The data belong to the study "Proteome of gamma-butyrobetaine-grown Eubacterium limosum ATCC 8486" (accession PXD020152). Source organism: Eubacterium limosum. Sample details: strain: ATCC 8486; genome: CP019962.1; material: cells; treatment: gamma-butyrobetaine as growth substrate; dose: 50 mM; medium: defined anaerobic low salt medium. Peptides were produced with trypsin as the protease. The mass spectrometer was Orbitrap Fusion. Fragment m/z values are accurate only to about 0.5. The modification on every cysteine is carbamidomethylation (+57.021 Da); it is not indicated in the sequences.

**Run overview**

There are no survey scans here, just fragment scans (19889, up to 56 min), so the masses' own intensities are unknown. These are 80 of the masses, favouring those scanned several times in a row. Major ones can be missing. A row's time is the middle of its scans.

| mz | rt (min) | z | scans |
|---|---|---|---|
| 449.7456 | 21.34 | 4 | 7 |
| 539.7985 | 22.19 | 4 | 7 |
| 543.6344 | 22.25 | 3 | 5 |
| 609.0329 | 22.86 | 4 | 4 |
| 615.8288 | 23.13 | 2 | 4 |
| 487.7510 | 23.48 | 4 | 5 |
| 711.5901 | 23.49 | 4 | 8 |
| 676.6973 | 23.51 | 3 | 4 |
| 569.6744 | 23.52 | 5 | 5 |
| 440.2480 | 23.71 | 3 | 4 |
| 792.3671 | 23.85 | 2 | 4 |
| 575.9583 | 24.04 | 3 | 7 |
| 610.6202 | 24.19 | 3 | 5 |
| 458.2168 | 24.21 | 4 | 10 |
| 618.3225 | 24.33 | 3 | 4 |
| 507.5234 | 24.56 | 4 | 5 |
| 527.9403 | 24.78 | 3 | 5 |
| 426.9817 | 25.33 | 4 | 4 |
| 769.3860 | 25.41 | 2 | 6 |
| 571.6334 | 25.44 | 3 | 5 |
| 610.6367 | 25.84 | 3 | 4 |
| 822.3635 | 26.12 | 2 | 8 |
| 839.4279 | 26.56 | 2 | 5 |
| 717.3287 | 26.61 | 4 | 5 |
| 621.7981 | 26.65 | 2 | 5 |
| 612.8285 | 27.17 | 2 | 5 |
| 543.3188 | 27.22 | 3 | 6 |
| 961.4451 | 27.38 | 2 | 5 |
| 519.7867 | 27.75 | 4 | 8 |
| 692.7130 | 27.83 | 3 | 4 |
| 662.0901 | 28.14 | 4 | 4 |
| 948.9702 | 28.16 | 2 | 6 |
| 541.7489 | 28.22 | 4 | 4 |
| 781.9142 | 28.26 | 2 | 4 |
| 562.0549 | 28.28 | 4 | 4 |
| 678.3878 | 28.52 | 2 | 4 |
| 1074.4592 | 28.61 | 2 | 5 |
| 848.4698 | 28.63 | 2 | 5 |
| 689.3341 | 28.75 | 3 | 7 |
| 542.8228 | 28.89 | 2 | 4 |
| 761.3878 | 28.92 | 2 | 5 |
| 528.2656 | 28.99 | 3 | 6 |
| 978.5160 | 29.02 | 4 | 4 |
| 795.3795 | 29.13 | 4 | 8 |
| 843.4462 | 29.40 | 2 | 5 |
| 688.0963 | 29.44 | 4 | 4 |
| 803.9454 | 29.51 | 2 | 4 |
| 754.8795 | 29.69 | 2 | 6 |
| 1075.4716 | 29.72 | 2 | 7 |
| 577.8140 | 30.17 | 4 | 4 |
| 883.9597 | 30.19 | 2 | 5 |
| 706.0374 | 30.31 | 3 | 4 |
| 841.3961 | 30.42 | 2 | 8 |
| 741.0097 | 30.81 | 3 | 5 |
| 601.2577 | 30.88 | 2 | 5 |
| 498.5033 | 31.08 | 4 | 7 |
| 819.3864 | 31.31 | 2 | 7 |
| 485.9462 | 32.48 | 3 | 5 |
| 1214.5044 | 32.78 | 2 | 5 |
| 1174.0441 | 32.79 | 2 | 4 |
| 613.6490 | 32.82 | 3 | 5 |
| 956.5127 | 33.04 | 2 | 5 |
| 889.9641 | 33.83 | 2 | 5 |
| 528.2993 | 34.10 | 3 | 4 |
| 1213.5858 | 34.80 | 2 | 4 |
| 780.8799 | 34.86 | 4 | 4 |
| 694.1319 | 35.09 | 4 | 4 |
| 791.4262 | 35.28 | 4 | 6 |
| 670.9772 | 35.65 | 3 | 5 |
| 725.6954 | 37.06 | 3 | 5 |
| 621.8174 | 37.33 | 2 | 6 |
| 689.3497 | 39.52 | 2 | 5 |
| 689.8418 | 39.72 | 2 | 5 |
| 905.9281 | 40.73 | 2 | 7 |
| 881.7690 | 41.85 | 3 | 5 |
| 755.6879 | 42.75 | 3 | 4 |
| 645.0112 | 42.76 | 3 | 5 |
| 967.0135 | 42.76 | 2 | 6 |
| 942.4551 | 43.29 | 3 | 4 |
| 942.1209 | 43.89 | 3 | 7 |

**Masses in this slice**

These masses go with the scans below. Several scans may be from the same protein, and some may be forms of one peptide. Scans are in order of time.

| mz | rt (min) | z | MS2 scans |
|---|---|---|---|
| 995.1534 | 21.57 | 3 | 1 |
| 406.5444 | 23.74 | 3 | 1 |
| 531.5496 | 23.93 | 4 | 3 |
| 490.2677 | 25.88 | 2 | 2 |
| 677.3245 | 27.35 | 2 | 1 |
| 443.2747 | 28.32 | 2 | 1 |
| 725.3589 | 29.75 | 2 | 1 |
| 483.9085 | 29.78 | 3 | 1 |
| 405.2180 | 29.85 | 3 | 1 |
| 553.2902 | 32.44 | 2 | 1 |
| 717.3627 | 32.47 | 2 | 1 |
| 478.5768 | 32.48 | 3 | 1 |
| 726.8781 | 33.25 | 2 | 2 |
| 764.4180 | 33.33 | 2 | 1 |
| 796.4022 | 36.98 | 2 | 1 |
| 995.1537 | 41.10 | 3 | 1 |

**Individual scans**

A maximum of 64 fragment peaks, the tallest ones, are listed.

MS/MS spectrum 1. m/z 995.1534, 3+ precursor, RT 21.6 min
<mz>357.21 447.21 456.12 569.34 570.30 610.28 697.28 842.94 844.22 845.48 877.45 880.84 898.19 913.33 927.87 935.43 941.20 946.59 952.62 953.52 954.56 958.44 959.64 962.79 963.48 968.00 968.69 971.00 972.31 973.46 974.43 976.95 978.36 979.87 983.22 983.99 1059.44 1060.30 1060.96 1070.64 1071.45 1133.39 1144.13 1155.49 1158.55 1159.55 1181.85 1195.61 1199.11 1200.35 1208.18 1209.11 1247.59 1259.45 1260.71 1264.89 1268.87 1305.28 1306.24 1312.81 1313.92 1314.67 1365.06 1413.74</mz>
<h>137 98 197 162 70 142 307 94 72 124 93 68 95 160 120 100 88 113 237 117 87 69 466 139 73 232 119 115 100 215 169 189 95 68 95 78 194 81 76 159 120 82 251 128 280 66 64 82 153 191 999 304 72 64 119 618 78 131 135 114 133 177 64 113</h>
Peptide matches:
* DAAVVLPDADLDFAANNIVSGAFSYSGQR [0.99]
Labelled peaks: 357.21 is b4+; 447.21 is y4+; 456.12 is b5+; 569.34 is b6+; 570.30 is b6+ 13C; 610.28 is y5+; 697.28 is y6+; 913.33 is b18++; 952.62 is y18++; 963.48 is b19++; 972.31 is y9+; 1059.44 is y10+; 1060.30 is y10+ 13C; 1070.64 is b22++; 1144.13 is b23++; 1158.55 is y11+; 1195.61 is b12+; 1199.11 is y23-H2O++; 1208.18 is y23++; 1264.89 is y24++; 1305.28 is y25-H2O++; 1312.81 is b26++; 1413.74 is b14+

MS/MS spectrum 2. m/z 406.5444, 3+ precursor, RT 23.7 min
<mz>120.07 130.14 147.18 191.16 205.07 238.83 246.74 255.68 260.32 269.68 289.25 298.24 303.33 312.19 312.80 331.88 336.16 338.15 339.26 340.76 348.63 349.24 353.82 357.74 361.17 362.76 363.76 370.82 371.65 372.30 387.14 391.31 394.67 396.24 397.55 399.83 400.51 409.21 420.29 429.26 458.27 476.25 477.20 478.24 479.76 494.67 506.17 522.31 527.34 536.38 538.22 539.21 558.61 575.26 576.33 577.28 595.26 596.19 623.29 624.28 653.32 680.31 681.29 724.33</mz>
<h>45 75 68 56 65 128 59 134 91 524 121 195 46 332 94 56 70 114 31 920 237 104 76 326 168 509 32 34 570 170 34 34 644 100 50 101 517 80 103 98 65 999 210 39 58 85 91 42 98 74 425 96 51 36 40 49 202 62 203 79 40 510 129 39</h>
Peptide matches:
* THVAEGFDTIK [0.99]
Labelled peaks: 120.07 is imm F; 147.18 is y1+; 205.07 is b4++; 238.83 is y4++; 269.68 is b5++; 289.25 is b6-H2O++; 298.24 is b6++; 312.19 is y5++; 338.15 is b3+; 340.76 is y6++; 361.17 is y3+; 362.76 is b7-H2O++; 371.65 is b7++; 396.24 is y7-H2O++; 400.51 is precursor-H2O+++; 409.21 is b4+; 420.29 is b8-H2O++; 429.26 is b8++; 458.27 is y4-H2O+; 476.25 is y4+; 477.20 is y4+ 13C; 479.76 is b9++; 527.34 is b10-H2O++; 536.38 is b10++; 538.22 is b5+; 539.21 is b5+ 13C; 577.28 is b6-H2O+; 595.26 is b6+; 596.19 is b6+ 13C; 623.29 is y5+; 624.28 is y5+ 13C; 680.31 is y6+; 681.29 is y6+ 13C; 724.33 is b7-H2O+

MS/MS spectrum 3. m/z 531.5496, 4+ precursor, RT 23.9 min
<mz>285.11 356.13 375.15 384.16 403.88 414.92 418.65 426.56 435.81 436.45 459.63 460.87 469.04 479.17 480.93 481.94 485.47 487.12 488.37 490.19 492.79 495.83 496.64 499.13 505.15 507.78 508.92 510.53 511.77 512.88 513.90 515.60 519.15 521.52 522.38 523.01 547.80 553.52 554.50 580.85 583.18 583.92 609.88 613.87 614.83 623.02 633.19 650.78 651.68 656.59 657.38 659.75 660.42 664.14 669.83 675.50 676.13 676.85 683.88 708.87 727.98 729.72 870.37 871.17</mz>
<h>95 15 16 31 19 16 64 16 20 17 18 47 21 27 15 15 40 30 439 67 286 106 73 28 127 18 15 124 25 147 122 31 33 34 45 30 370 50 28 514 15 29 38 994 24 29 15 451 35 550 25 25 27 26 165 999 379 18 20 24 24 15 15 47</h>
Peptide matches:
* VGQVVSVHVIPRPHQDVEK [0.99]
Labelled peaks: 285.11 is b3+; 384.16 is b4+; 490.19 is y4+; 505.15 is y8++; 547.80 is y14+++; 580.85 is y15+++; 609.88 is y10++; 613.87 is y16+++; 656.59 is y17+++; 675.50 is y18+++; 727.98 is y12++

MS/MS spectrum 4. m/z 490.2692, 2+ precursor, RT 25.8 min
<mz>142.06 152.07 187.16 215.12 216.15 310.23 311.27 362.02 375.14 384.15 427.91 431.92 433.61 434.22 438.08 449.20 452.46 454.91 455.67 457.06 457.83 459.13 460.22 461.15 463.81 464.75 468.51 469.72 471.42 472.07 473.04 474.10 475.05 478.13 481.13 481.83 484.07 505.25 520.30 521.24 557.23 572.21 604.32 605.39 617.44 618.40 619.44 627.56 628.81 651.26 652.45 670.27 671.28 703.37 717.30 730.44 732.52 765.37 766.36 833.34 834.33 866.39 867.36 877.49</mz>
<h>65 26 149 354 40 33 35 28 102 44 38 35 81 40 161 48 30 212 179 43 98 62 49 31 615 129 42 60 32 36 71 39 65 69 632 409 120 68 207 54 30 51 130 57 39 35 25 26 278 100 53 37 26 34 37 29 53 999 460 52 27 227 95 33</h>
Peptide matches:
* ITNMPLYK [0.99]
Labelled peaks: 187.16 is a2+; 215.12 is b2+; 310.23 is y2+; 433.61 is y7++; 460.22 is b4+; 481.13 is precursor-H2O++; 520.30 is y4+; 521.24 is y4+ 13C; 557.23 is b5+; 651.26 is y5+; 670.27 is b6+; 765.37 is y6+; 766.36 is y6+ 13C; 833.34 is b7+; 834.33 is b7+ 13C; 866.39 is y7+; 867.36 is y7+ 13C

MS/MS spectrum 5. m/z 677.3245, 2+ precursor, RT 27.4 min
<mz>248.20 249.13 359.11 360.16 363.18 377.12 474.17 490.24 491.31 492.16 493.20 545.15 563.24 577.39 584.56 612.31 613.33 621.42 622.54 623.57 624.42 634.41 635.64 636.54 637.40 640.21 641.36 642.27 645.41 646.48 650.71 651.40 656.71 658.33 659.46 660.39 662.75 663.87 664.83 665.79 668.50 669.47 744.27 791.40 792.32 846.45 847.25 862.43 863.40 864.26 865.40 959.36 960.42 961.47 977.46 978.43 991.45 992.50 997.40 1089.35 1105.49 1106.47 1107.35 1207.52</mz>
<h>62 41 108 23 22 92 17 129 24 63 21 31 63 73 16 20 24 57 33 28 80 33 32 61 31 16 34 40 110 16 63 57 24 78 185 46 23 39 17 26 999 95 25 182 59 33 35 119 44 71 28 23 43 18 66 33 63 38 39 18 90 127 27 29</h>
Peptide matches:
* M(ox)TNEALGMIETK [0.99]
Labelled peaks: 248.20 is y2+; 359.11 is y3-H2O+; 363.18 is b3+; 377.12 is y3+; 474.17 is b4-H2O+; 490.24 is y4+; 491.31 is y4+ 13C; 492.16 is b4+; 493.20 is b4+ 13C; 545.15 is b5-H2O+; 563.24 is b5+; 621.42 is y5+; 658.33 is b6-H2O+; 668.50 is precursor-H2O++; 791.40 is y7+; 792.32 is y7+ 13C; 847.25 is b8-NH3+; 862.43 is y8+; 863.40 is y8+ 13C; 864.26 is b8+; 865.40 is b8+ 13C; 959.36 is b9-H2O+; 960.42 is b9-NH3+; 961.47 is b9-NH3+ 13C; 977.46 is b9+; 978.43 is b9+ 13C; 991.45 is y9+; 992.50 is y9+ 13C; 1105.49 is y10+; 1106.47 is b10+; 1107.35 is b10+ 13C; 1207.52 is b11+

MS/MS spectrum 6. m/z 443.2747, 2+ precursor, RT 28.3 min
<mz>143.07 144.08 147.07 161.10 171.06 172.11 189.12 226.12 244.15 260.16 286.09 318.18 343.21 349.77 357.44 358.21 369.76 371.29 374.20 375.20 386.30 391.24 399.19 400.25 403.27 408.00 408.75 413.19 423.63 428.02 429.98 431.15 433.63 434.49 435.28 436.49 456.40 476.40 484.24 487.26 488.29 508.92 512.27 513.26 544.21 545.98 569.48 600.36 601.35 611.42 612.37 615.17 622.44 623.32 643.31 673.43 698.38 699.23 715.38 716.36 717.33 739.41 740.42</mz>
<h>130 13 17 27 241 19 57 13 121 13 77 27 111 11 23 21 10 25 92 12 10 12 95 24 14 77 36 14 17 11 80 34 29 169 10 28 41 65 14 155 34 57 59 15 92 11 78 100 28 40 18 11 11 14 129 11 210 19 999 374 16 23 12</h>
Peptide matches:
* AVDLINIK [0.99]
Labelled peaks: 143.07 is a2+; 171.06 is b2+; 244.15 is y4++; 286.09 is b3+; 374.20 is y3+; 375.20 is y3+ 13C; 399.19 is b4+; 400.25 is b4+ 13C; 434.49 is precursor-H2O++; 487.26 is y4+; 488.29 is y4+ 13C; 512.27 is b5+; 513.26 is b5+ 13C; 600.36 is y5+; 601.35 is y5+ 13C; 698.38 is y6-NH3+; 699.23 is y6-NH3+ 13C; 715.38 is y6+; 716.36 is y6+ 13C; 739.41 is b7+; 740.42 is b7+ 13C

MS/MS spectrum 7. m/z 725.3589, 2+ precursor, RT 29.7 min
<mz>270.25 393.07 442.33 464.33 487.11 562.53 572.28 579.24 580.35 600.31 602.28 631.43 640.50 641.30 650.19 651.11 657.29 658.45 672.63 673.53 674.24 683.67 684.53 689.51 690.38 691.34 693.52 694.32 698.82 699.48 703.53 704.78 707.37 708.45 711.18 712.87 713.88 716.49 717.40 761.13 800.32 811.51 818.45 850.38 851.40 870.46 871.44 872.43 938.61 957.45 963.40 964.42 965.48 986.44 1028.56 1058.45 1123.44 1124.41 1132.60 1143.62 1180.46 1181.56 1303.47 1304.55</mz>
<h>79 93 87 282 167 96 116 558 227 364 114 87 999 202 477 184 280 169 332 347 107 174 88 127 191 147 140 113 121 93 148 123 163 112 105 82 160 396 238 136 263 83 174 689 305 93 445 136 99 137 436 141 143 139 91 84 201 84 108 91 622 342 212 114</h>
Peptide matches:
* GLVGCIEAADAM(ox)VK [0.99]
Labelled peaks: 270.25 is b3+; 393.07 is y3+; 464.33 is y4+; 487.11 is b5+; 572.28 is a6+; 579.24 is y5+; 580.35 is y5+ 13C; 600.31 is b6+; 640.50 is y12++; 650.19 is y6+; 651.11 is y6+ 13C; 711.18 is b7-H2O+; 716.49 is precursor-H2O++; 800.32 is b8+; 850.38 is y8+; 851.40 is y8+ 13C; 871.44 is b9+; 872.43 is b9+ 13C; 963.40 is y9+; 964.42 is y9+ 13C; 986.44 is b10+; 1123.44 is y10+; 1124.41 is y10+ 13C; 1180.46 is y11+; 1181.56 is y11+ 13C; 1303.47 is b13+; 1304.55 is b13+ 13C

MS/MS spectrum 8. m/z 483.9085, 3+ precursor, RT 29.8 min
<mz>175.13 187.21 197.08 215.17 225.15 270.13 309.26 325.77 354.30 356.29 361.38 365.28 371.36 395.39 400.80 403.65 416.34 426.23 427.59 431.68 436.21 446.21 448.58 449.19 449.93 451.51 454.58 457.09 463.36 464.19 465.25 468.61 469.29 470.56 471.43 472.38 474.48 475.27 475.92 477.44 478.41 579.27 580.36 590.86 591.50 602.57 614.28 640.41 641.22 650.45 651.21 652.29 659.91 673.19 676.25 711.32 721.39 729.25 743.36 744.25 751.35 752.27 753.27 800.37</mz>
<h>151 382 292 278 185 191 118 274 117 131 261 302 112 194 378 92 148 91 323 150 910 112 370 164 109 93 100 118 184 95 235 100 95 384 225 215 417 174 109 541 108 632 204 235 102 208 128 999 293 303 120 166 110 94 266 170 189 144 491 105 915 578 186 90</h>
The same neutral mass as scan 7, in a different charge state and at about the same time. The peaks in common include that scan's b3+, b8+, y5+, y6+ and y12++.
Peptide matches:
* GLVGCIEAADAM(ox)VK [0.99]
Labelled peaks: 270.13 is b3+; 361.38 is y7++; 365.28 is b7++; 400.80 is b8++; 436.21 is b9++; 446.21 is y4-H2O+; 579.27 is y5+; 580.36 is y5+ 13C; 590.86 is y11++; 640.41 is y12++; 650.45 is y6+; 652.29 is b13++; 721.39 is y7+; 729.25 is b7+; 800.37 is b8+

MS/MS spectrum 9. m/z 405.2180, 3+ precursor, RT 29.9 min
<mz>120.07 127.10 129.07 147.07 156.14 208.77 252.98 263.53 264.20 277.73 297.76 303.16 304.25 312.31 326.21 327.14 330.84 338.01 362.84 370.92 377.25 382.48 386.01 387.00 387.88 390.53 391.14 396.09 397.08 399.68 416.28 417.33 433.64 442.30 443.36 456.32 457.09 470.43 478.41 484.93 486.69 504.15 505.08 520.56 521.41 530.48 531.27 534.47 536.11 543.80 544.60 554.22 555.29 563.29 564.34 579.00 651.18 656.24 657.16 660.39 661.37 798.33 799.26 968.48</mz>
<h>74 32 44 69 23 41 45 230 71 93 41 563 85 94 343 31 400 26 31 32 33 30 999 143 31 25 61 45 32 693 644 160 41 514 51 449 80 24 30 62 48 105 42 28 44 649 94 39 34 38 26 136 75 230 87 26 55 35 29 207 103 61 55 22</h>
Peptide matches:
* GPDHFPFLGVK [0.99]
Labelled peaks: 120.07 is imm F; 127.10 is a2+; 129.07 is y1-H2O+; 147.07 is y1+; 277.73 is b5++; 303.16 is y3+; 326.21 is b6++; 330.84 is y6++; 399.68 is b7++; 416.28 is y4+; 417.33 is y4+ 13C; 456.32 is b8++; 530.48 is y9++; 554.22 is b5+; 563.29 is y5+; 564.34 is y5+ 13C; 579.00 is y10++; 651.18 is b6+; 660.39 is y6+; 661.37 is y6+ 13C; 798.33 is b7+; 968.48 is b9+

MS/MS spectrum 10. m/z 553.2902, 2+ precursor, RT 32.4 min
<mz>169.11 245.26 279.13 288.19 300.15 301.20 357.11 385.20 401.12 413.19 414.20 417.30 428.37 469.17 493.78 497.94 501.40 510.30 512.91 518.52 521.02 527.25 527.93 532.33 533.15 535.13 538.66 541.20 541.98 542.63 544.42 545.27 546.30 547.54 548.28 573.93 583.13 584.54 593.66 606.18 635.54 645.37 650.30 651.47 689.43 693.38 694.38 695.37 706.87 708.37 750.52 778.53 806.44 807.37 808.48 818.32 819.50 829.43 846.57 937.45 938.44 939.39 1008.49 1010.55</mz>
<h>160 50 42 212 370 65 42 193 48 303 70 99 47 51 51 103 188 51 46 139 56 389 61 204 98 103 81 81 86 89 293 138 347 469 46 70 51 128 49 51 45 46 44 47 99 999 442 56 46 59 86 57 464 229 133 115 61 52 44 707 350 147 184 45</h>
Peptide matches: no confident match

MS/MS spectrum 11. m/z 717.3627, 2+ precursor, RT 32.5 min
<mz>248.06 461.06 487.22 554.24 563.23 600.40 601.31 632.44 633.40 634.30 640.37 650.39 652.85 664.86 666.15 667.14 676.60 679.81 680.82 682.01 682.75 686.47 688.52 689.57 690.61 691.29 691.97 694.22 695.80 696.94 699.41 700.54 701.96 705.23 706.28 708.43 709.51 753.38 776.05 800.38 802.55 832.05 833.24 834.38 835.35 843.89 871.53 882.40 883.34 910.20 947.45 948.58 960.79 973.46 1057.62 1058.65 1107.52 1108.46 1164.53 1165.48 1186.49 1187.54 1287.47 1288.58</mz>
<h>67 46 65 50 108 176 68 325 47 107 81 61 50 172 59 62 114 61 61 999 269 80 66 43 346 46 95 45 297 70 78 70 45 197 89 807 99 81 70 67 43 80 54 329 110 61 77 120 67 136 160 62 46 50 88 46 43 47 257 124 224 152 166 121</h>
Compared with scan 7, this peptide measures about 15.99 Da lighter. The peaks in common include that scan's b5+, b6+, b8+ and b9+. Moved by the same mass: that scan's b13+ to 1287.47, y5+ to 563.23, y6+ to 634.30, y8+ to 834.38, y9+ to 947.45.
Peptide matches:
* GLVGCIEAADAMVK [0.99]
Labelled peaks: 487.22 is b5+; 554.24 is y10++; 563.23 is y5+; 600.40 is b6+; 601.31 is b6+ 13C; 632.44 is y12++; 634.30 is y6+; 705.23 is y7+; 706.28 is y7+ 13C; 708.43 is precursor-H2O++; 800.38 is b8+; 834.38 is y8+; 835.35 is y8+ 13C; 871.53 is b9+; 947.45 is y9+; 948.58 is y9+ 13C; 1107.52 is y10+; 1164.53 is y11+; 1165.48 is y11+ 13C; 1287.47 is b13+; 1288.58 is b13+ 13C

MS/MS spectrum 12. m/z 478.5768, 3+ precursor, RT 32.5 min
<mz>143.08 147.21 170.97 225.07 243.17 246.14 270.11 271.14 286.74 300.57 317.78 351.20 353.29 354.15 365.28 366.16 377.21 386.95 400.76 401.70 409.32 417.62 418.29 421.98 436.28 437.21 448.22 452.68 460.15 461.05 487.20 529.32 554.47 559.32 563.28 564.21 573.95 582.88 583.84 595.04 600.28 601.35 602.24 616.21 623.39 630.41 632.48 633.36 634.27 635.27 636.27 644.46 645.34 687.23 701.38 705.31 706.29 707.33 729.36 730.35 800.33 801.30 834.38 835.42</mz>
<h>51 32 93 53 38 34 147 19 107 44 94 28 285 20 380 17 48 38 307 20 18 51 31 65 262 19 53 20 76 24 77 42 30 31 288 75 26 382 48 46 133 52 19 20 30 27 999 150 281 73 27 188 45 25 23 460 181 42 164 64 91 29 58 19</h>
The same neutral mass as scan 11, in a different charge state and at about the same time. The peaks in common include scan 11's b5+, b6+, b8+, y5+, y6+, y7+, y8+ and y12++.
Peptide matches:
* GLVGCIEAADAMVK [0.99]
Labelled peaks: 143.08 is a2+; 147.21 is y1+; 170.97 is b2+; 246.14 is y2+; 270.11 is b3+; 317.78 is y6++; 353.29 is y7++; 365.28 is b7++; 377.21 is y3+; 400.76 is b8++; 417.62 is y8++; 436.28 is b9++; 448.22 is y4+; 487.20 is b5+; 529.32 is b11++; 563.28 is y5+; 564.21 is y5+ 13C; 582.88 is y11++; 600.28 is b6+; 601.35 is b6+ 13C; 632.48 is y12++; 634.27 is y6+; 644.46 is b13++; 705.31 is y7+; 706.29 is y7+ 13C; 729.36 is b7+; 730.35 is b7+ 13C; 800.33 is b8+; 801.30 is b8+ 13C; 834.38 is y8+; 835.42 is y8+ 13C

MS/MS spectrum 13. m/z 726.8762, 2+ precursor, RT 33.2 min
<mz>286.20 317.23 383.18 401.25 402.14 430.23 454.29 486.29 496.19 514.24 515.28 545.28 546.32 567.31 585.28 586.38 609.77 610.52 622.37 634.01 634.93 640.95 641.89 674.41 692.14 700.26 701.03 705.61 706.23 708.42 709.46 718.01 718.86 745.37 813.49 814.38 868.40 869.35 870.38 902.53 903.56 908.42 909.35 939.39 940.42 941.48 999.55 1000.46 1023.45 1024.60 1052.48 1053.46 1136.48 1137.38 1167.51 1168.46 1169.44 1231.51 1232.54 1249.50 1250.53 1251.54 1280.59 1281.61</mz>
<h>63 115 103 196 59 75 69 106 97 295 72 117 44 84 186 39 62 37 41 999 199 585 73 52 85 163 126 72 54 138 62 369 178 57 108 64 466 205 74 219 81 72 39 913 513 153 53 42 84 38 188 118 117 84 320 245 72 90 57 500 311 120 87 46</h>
Peptide matches:
* TAIDIACYDLIGK [0.99]
Labelled peaks: 286.20 is b3+; 317.23 is y3+; 383.18 is b4-H2O+; 401.25 is b4+; 402.14 is b4+ 13C; 430.23 is y4+; 486.29 is a5+; 496.19 is b5-H2O+; 514.24 is b5+; 515.28 is b5+ 13C; 545.28 is y5+; 546.32 is y5+ 13C; 567.31 is b6-H2O+; 585.28 is b6+; 586.38 is b6+ 13C; 640.95 is y11++; 708.42 is y6+; 709.46 is y6+ 13C; 718.01 is precursor-H2O++; 745.37 is b7+; 868.40 is y7+; 869.35 is y7+ 13C; 908.42 is b8+; 909.35 is b8+ 13C; 939.39 is y8+; 940.42 is y8+ 13C; 1023.45 is b9+; 1024.60 is b9+ 13C; 1052.48 is y9+; 1053.46 is y9+ 13C; 1136.48 is b10+; 1137.38 is b10+ 13C; 1167.51 is y10+; 1168.46 is y10+ 13C; 1231.51 is b11-H2O+; 1232.54 is b11-H2O+ 13C; 1249.50 is b11+; 1250.53 is b11+ 13C; 1280.59 is y11+; 1281.61 is y11+ 13C

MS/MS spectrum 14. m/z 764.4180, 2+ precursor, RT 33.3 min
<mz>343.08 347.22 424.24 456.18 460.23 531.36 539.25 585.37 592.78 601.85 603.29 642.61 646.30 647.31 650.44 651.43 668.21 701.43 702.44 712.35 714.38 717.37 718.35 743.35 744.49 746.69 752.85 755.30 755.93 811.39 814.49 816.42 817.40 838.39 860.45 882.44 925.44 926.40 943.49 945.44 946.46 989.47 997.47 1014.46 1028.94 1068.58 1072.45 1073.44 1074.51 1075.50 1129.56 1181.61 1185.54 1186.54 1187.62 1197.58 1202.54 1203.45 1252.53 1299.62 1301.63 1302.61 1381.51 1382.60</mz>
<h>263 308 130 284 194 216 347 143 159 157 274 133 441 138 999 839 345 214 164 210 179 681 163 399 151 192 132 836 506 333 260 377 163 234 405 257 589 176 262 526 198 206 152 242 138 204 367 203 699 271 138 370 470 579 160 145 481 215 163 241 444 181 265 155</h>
Peptide matches:
* ILVQEEVADALAEK [0.99]
Labelled peaks: 347.22 is y3+; 460.23 is y4+; 531.36 is y5+; 601.85 is y11++; 646.30 is y6+; 647.31 is y6+ 13C; 712.35 is b6+; 717.37 is y7+; 718.35 is y7+ 13C; 755.30 is precursor-H2O++; 811.39 is b7+; 816.42 is y8+; 817.40 is y8+ 13C; 882.44 is b8+; 945.44 is y9+; 946.46 is y9+ 13C; 997.47 is b9+; 1068.58 is b10+; 1074.51 is y10+; 1075.50 is y10+ 13C; 1181.61 is b11+; 1202.54 is y11+; 1203.45 is y11+ 13C; 1252.53 is b12+; 1301.63 is y12+; 1302.61 is y12+ 13C

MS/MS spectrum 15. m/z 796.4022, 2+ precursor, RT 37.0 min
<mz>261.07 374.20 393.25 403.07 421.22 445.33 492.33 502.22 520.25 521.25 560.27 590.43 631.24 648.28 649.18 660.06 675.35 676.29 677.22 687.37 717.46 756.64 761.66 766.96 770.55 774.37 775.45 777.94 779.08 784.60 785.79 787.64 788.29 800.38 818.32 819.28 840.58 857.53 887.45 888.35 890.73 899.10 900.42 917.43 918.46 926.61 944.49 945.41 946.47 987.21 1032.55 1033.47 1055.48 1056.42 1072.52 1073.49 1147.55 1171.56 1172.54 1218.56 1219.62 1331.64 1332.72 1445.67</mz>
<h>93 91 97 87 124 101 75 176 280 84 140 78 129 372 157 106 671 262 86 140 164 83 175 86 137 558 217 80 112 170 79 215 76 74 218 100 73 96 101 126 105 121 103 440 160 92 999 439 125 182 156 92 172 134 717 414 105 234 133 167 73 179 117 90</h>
Peptide matches:
* SADFVQGLVDDALNK [0.99]
Labelled peaks: 261.07 is y2+; 374.20 is y3+; 393.25 is a4+; 403.07 is b4-H2O+; 421.22 is b4+; 445.33 is y4+; 492.33 is a5+; 502.22 is b5-H2O+; 520.25 is b5+; 521.25 is b5+ 13C; 560.27 is y5+; 631.24 is b6-NH3+; 648.28 is b6+; 649.18 is b6+ 13C; 660.06 is y12++; 675.35 is y6+; 676.29 is y6+ 13C; 687.37 is b7-H2O+; 717.46 is y13++; 774.37 is y7+; 775.45 is y7+ 13C; 787.64 is precursor-H2O++; 800.38 is b8-H2O+; 818.32 is b8+; 819.28 is b8+ 13C; 887.45 is y8+; 900.42 is b9-NH3+; 917.43 is b9+; 918.46 is b9+ 13C; 944.49 is y9+; 945.41 is y9+ 13C; 1032.55 is b10+; 1033.47 is b10+ 13C; 1055.48 is y10-NH3+; 1056.42 is y10-NH3+ 13C; 1072.52 is y10+; 1073.49 is y10+ 13C; 1147.55 is b11+; 1171.56 is y11+; 1172.54 is y11+ 13C; 1218.56 is b12+; 1219.62 is b12+ 13C; 1331.64 is b13+; 1332.72 is b13+ 13C; 1445.67 is b14+

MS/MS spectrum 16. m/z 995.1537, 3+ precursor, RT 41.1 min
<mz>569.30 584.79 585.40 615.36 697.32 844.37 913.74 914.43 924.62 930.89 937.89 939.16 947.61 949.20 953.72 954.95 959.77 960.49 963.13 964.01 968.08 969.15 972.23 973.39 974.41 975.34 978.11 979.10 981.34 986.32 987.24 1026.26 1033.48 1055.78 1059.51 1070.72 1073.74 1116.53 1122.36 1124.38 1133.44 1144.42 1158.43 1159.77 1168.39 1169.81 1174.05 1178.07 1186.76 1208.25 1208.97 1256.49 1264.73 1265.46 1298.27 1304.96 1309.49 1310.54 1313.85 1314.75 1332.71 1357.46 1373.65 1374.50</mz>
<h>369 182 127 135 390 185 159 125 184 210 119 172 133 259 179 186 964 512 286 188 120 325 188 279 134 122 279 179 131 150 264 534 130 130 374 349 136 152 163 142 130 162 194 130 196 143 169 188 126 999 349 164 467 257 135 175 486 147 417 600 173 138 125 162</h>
The same precursor as scan 1, but 20 min later. Shared peaks include scan 1's b18++, b19++, b22++, y6+, y10+, y11+, y23++ and y24++.
Peptide matches:
* DAAVVLPDADLDFAANNIVSGAFSYSGQR [0.90]
Labelled peaks: 569.30 is b6+; 697.32 is y6+; 844.37 is y7+; 913.74 is b18++; 963.13 is b19++; 1026.26 is b21-H2O++; 1059.51 is y10+; 1070.72 is b22++; 1158.43 is y11+; 1159.77 is y22++; 1208.25 is y23++; 1264.73 is y24++; 1313.85 is y25++

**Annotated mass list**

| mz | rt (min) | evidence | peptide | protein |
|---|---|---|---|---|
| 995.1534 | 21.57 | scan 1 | DAAVVLPDADLDFAANNIVSGAFSYSGQR | NADP-dependent glyceraldehyde-3-phosphate dehydrogenase (A0AAC9W4B0) |
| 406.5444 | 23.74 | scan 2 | THVAEGFDTIK | Dipeptide epimerase (A0AAC9W3Q7) |
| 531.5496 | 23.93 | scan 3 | VGQVVSVHVIPRPHQDVEK | pduA |
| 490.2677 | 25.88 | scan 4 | ITNMPLYK | Dipeptide epimerase (A0AAC9W3Q7) |
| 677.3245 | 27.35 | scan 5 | M(ox)TNEALGMIETK | pduA |
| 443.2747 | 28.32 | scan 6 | AVDLINIK | Dipeptide epimerase (A0AAC9W3Q7) |
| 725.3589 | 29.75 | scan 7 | GLVGCIEAADAM(ox)VK | pduA |
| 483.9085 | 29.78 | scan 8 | GLVGCIEAADAM(ox)VK | pduA |
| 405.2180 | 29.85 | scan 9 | GPDHFPFLGVK | NADP-dependent glyceraldehyde-3-phosphate dehydrogenase (A0AAC9W4B0) |
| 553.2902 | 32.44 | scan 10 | unassigned | - |
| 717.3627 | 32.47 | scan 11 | GLVGCIEAADAMVK | pduA |
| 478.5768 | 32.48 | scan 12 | GLVGCIEAADAMVK | pduA |
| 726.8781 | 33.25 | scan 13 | TAIDIACYDLIGK | Dipeptide epimerase (A0AAC9W3Q7) |
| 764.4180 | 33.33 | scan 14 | ILVQEEVADALAEK | NADP-dependent glyceraldehyde-3-phosphate dehydrogenase (A0AAC9W4B0) |
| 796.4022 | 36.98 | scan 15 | SADFVQGLVDDALNK | NADP-dependent glyceraldehyde-3-phosphate dehydrogenase (A0AAC9W4B0) |
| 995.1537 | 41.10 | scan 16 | DAAVVLPDADLDFAANNIVSGAFSYSGQR | NADP-dependent glyceraldehyde-3-phosphate dehydrogenase (A0AAC9W4B0) |

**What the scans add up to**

- Scans 1, 9, 14, 15 and 16: 4 peptides of NADP-dependent glyceraldehyde-3-phosphate dehydrogenase (B2M23_14825, A0AAC9W4B0). These scans cover residues 270-298, 305-318, 345-359 and 453-463 of its 493 residues.
- Scans 2, 4, 6 and 13: 4 peptides of Dipeptide epimerase (B2M23_13700, A0AAC9W3Q7). These scans cover residues 100-120, 149-159 and 257-264 of its 354 residues.
- Scans 3, 5, 7, 8, 11 and 12: 3 peptides of Ethanolamine utilization protein EutM (pduA, A0A0U3FC86). These scans cover residues 1-26 and 68-86 of its 91 residues.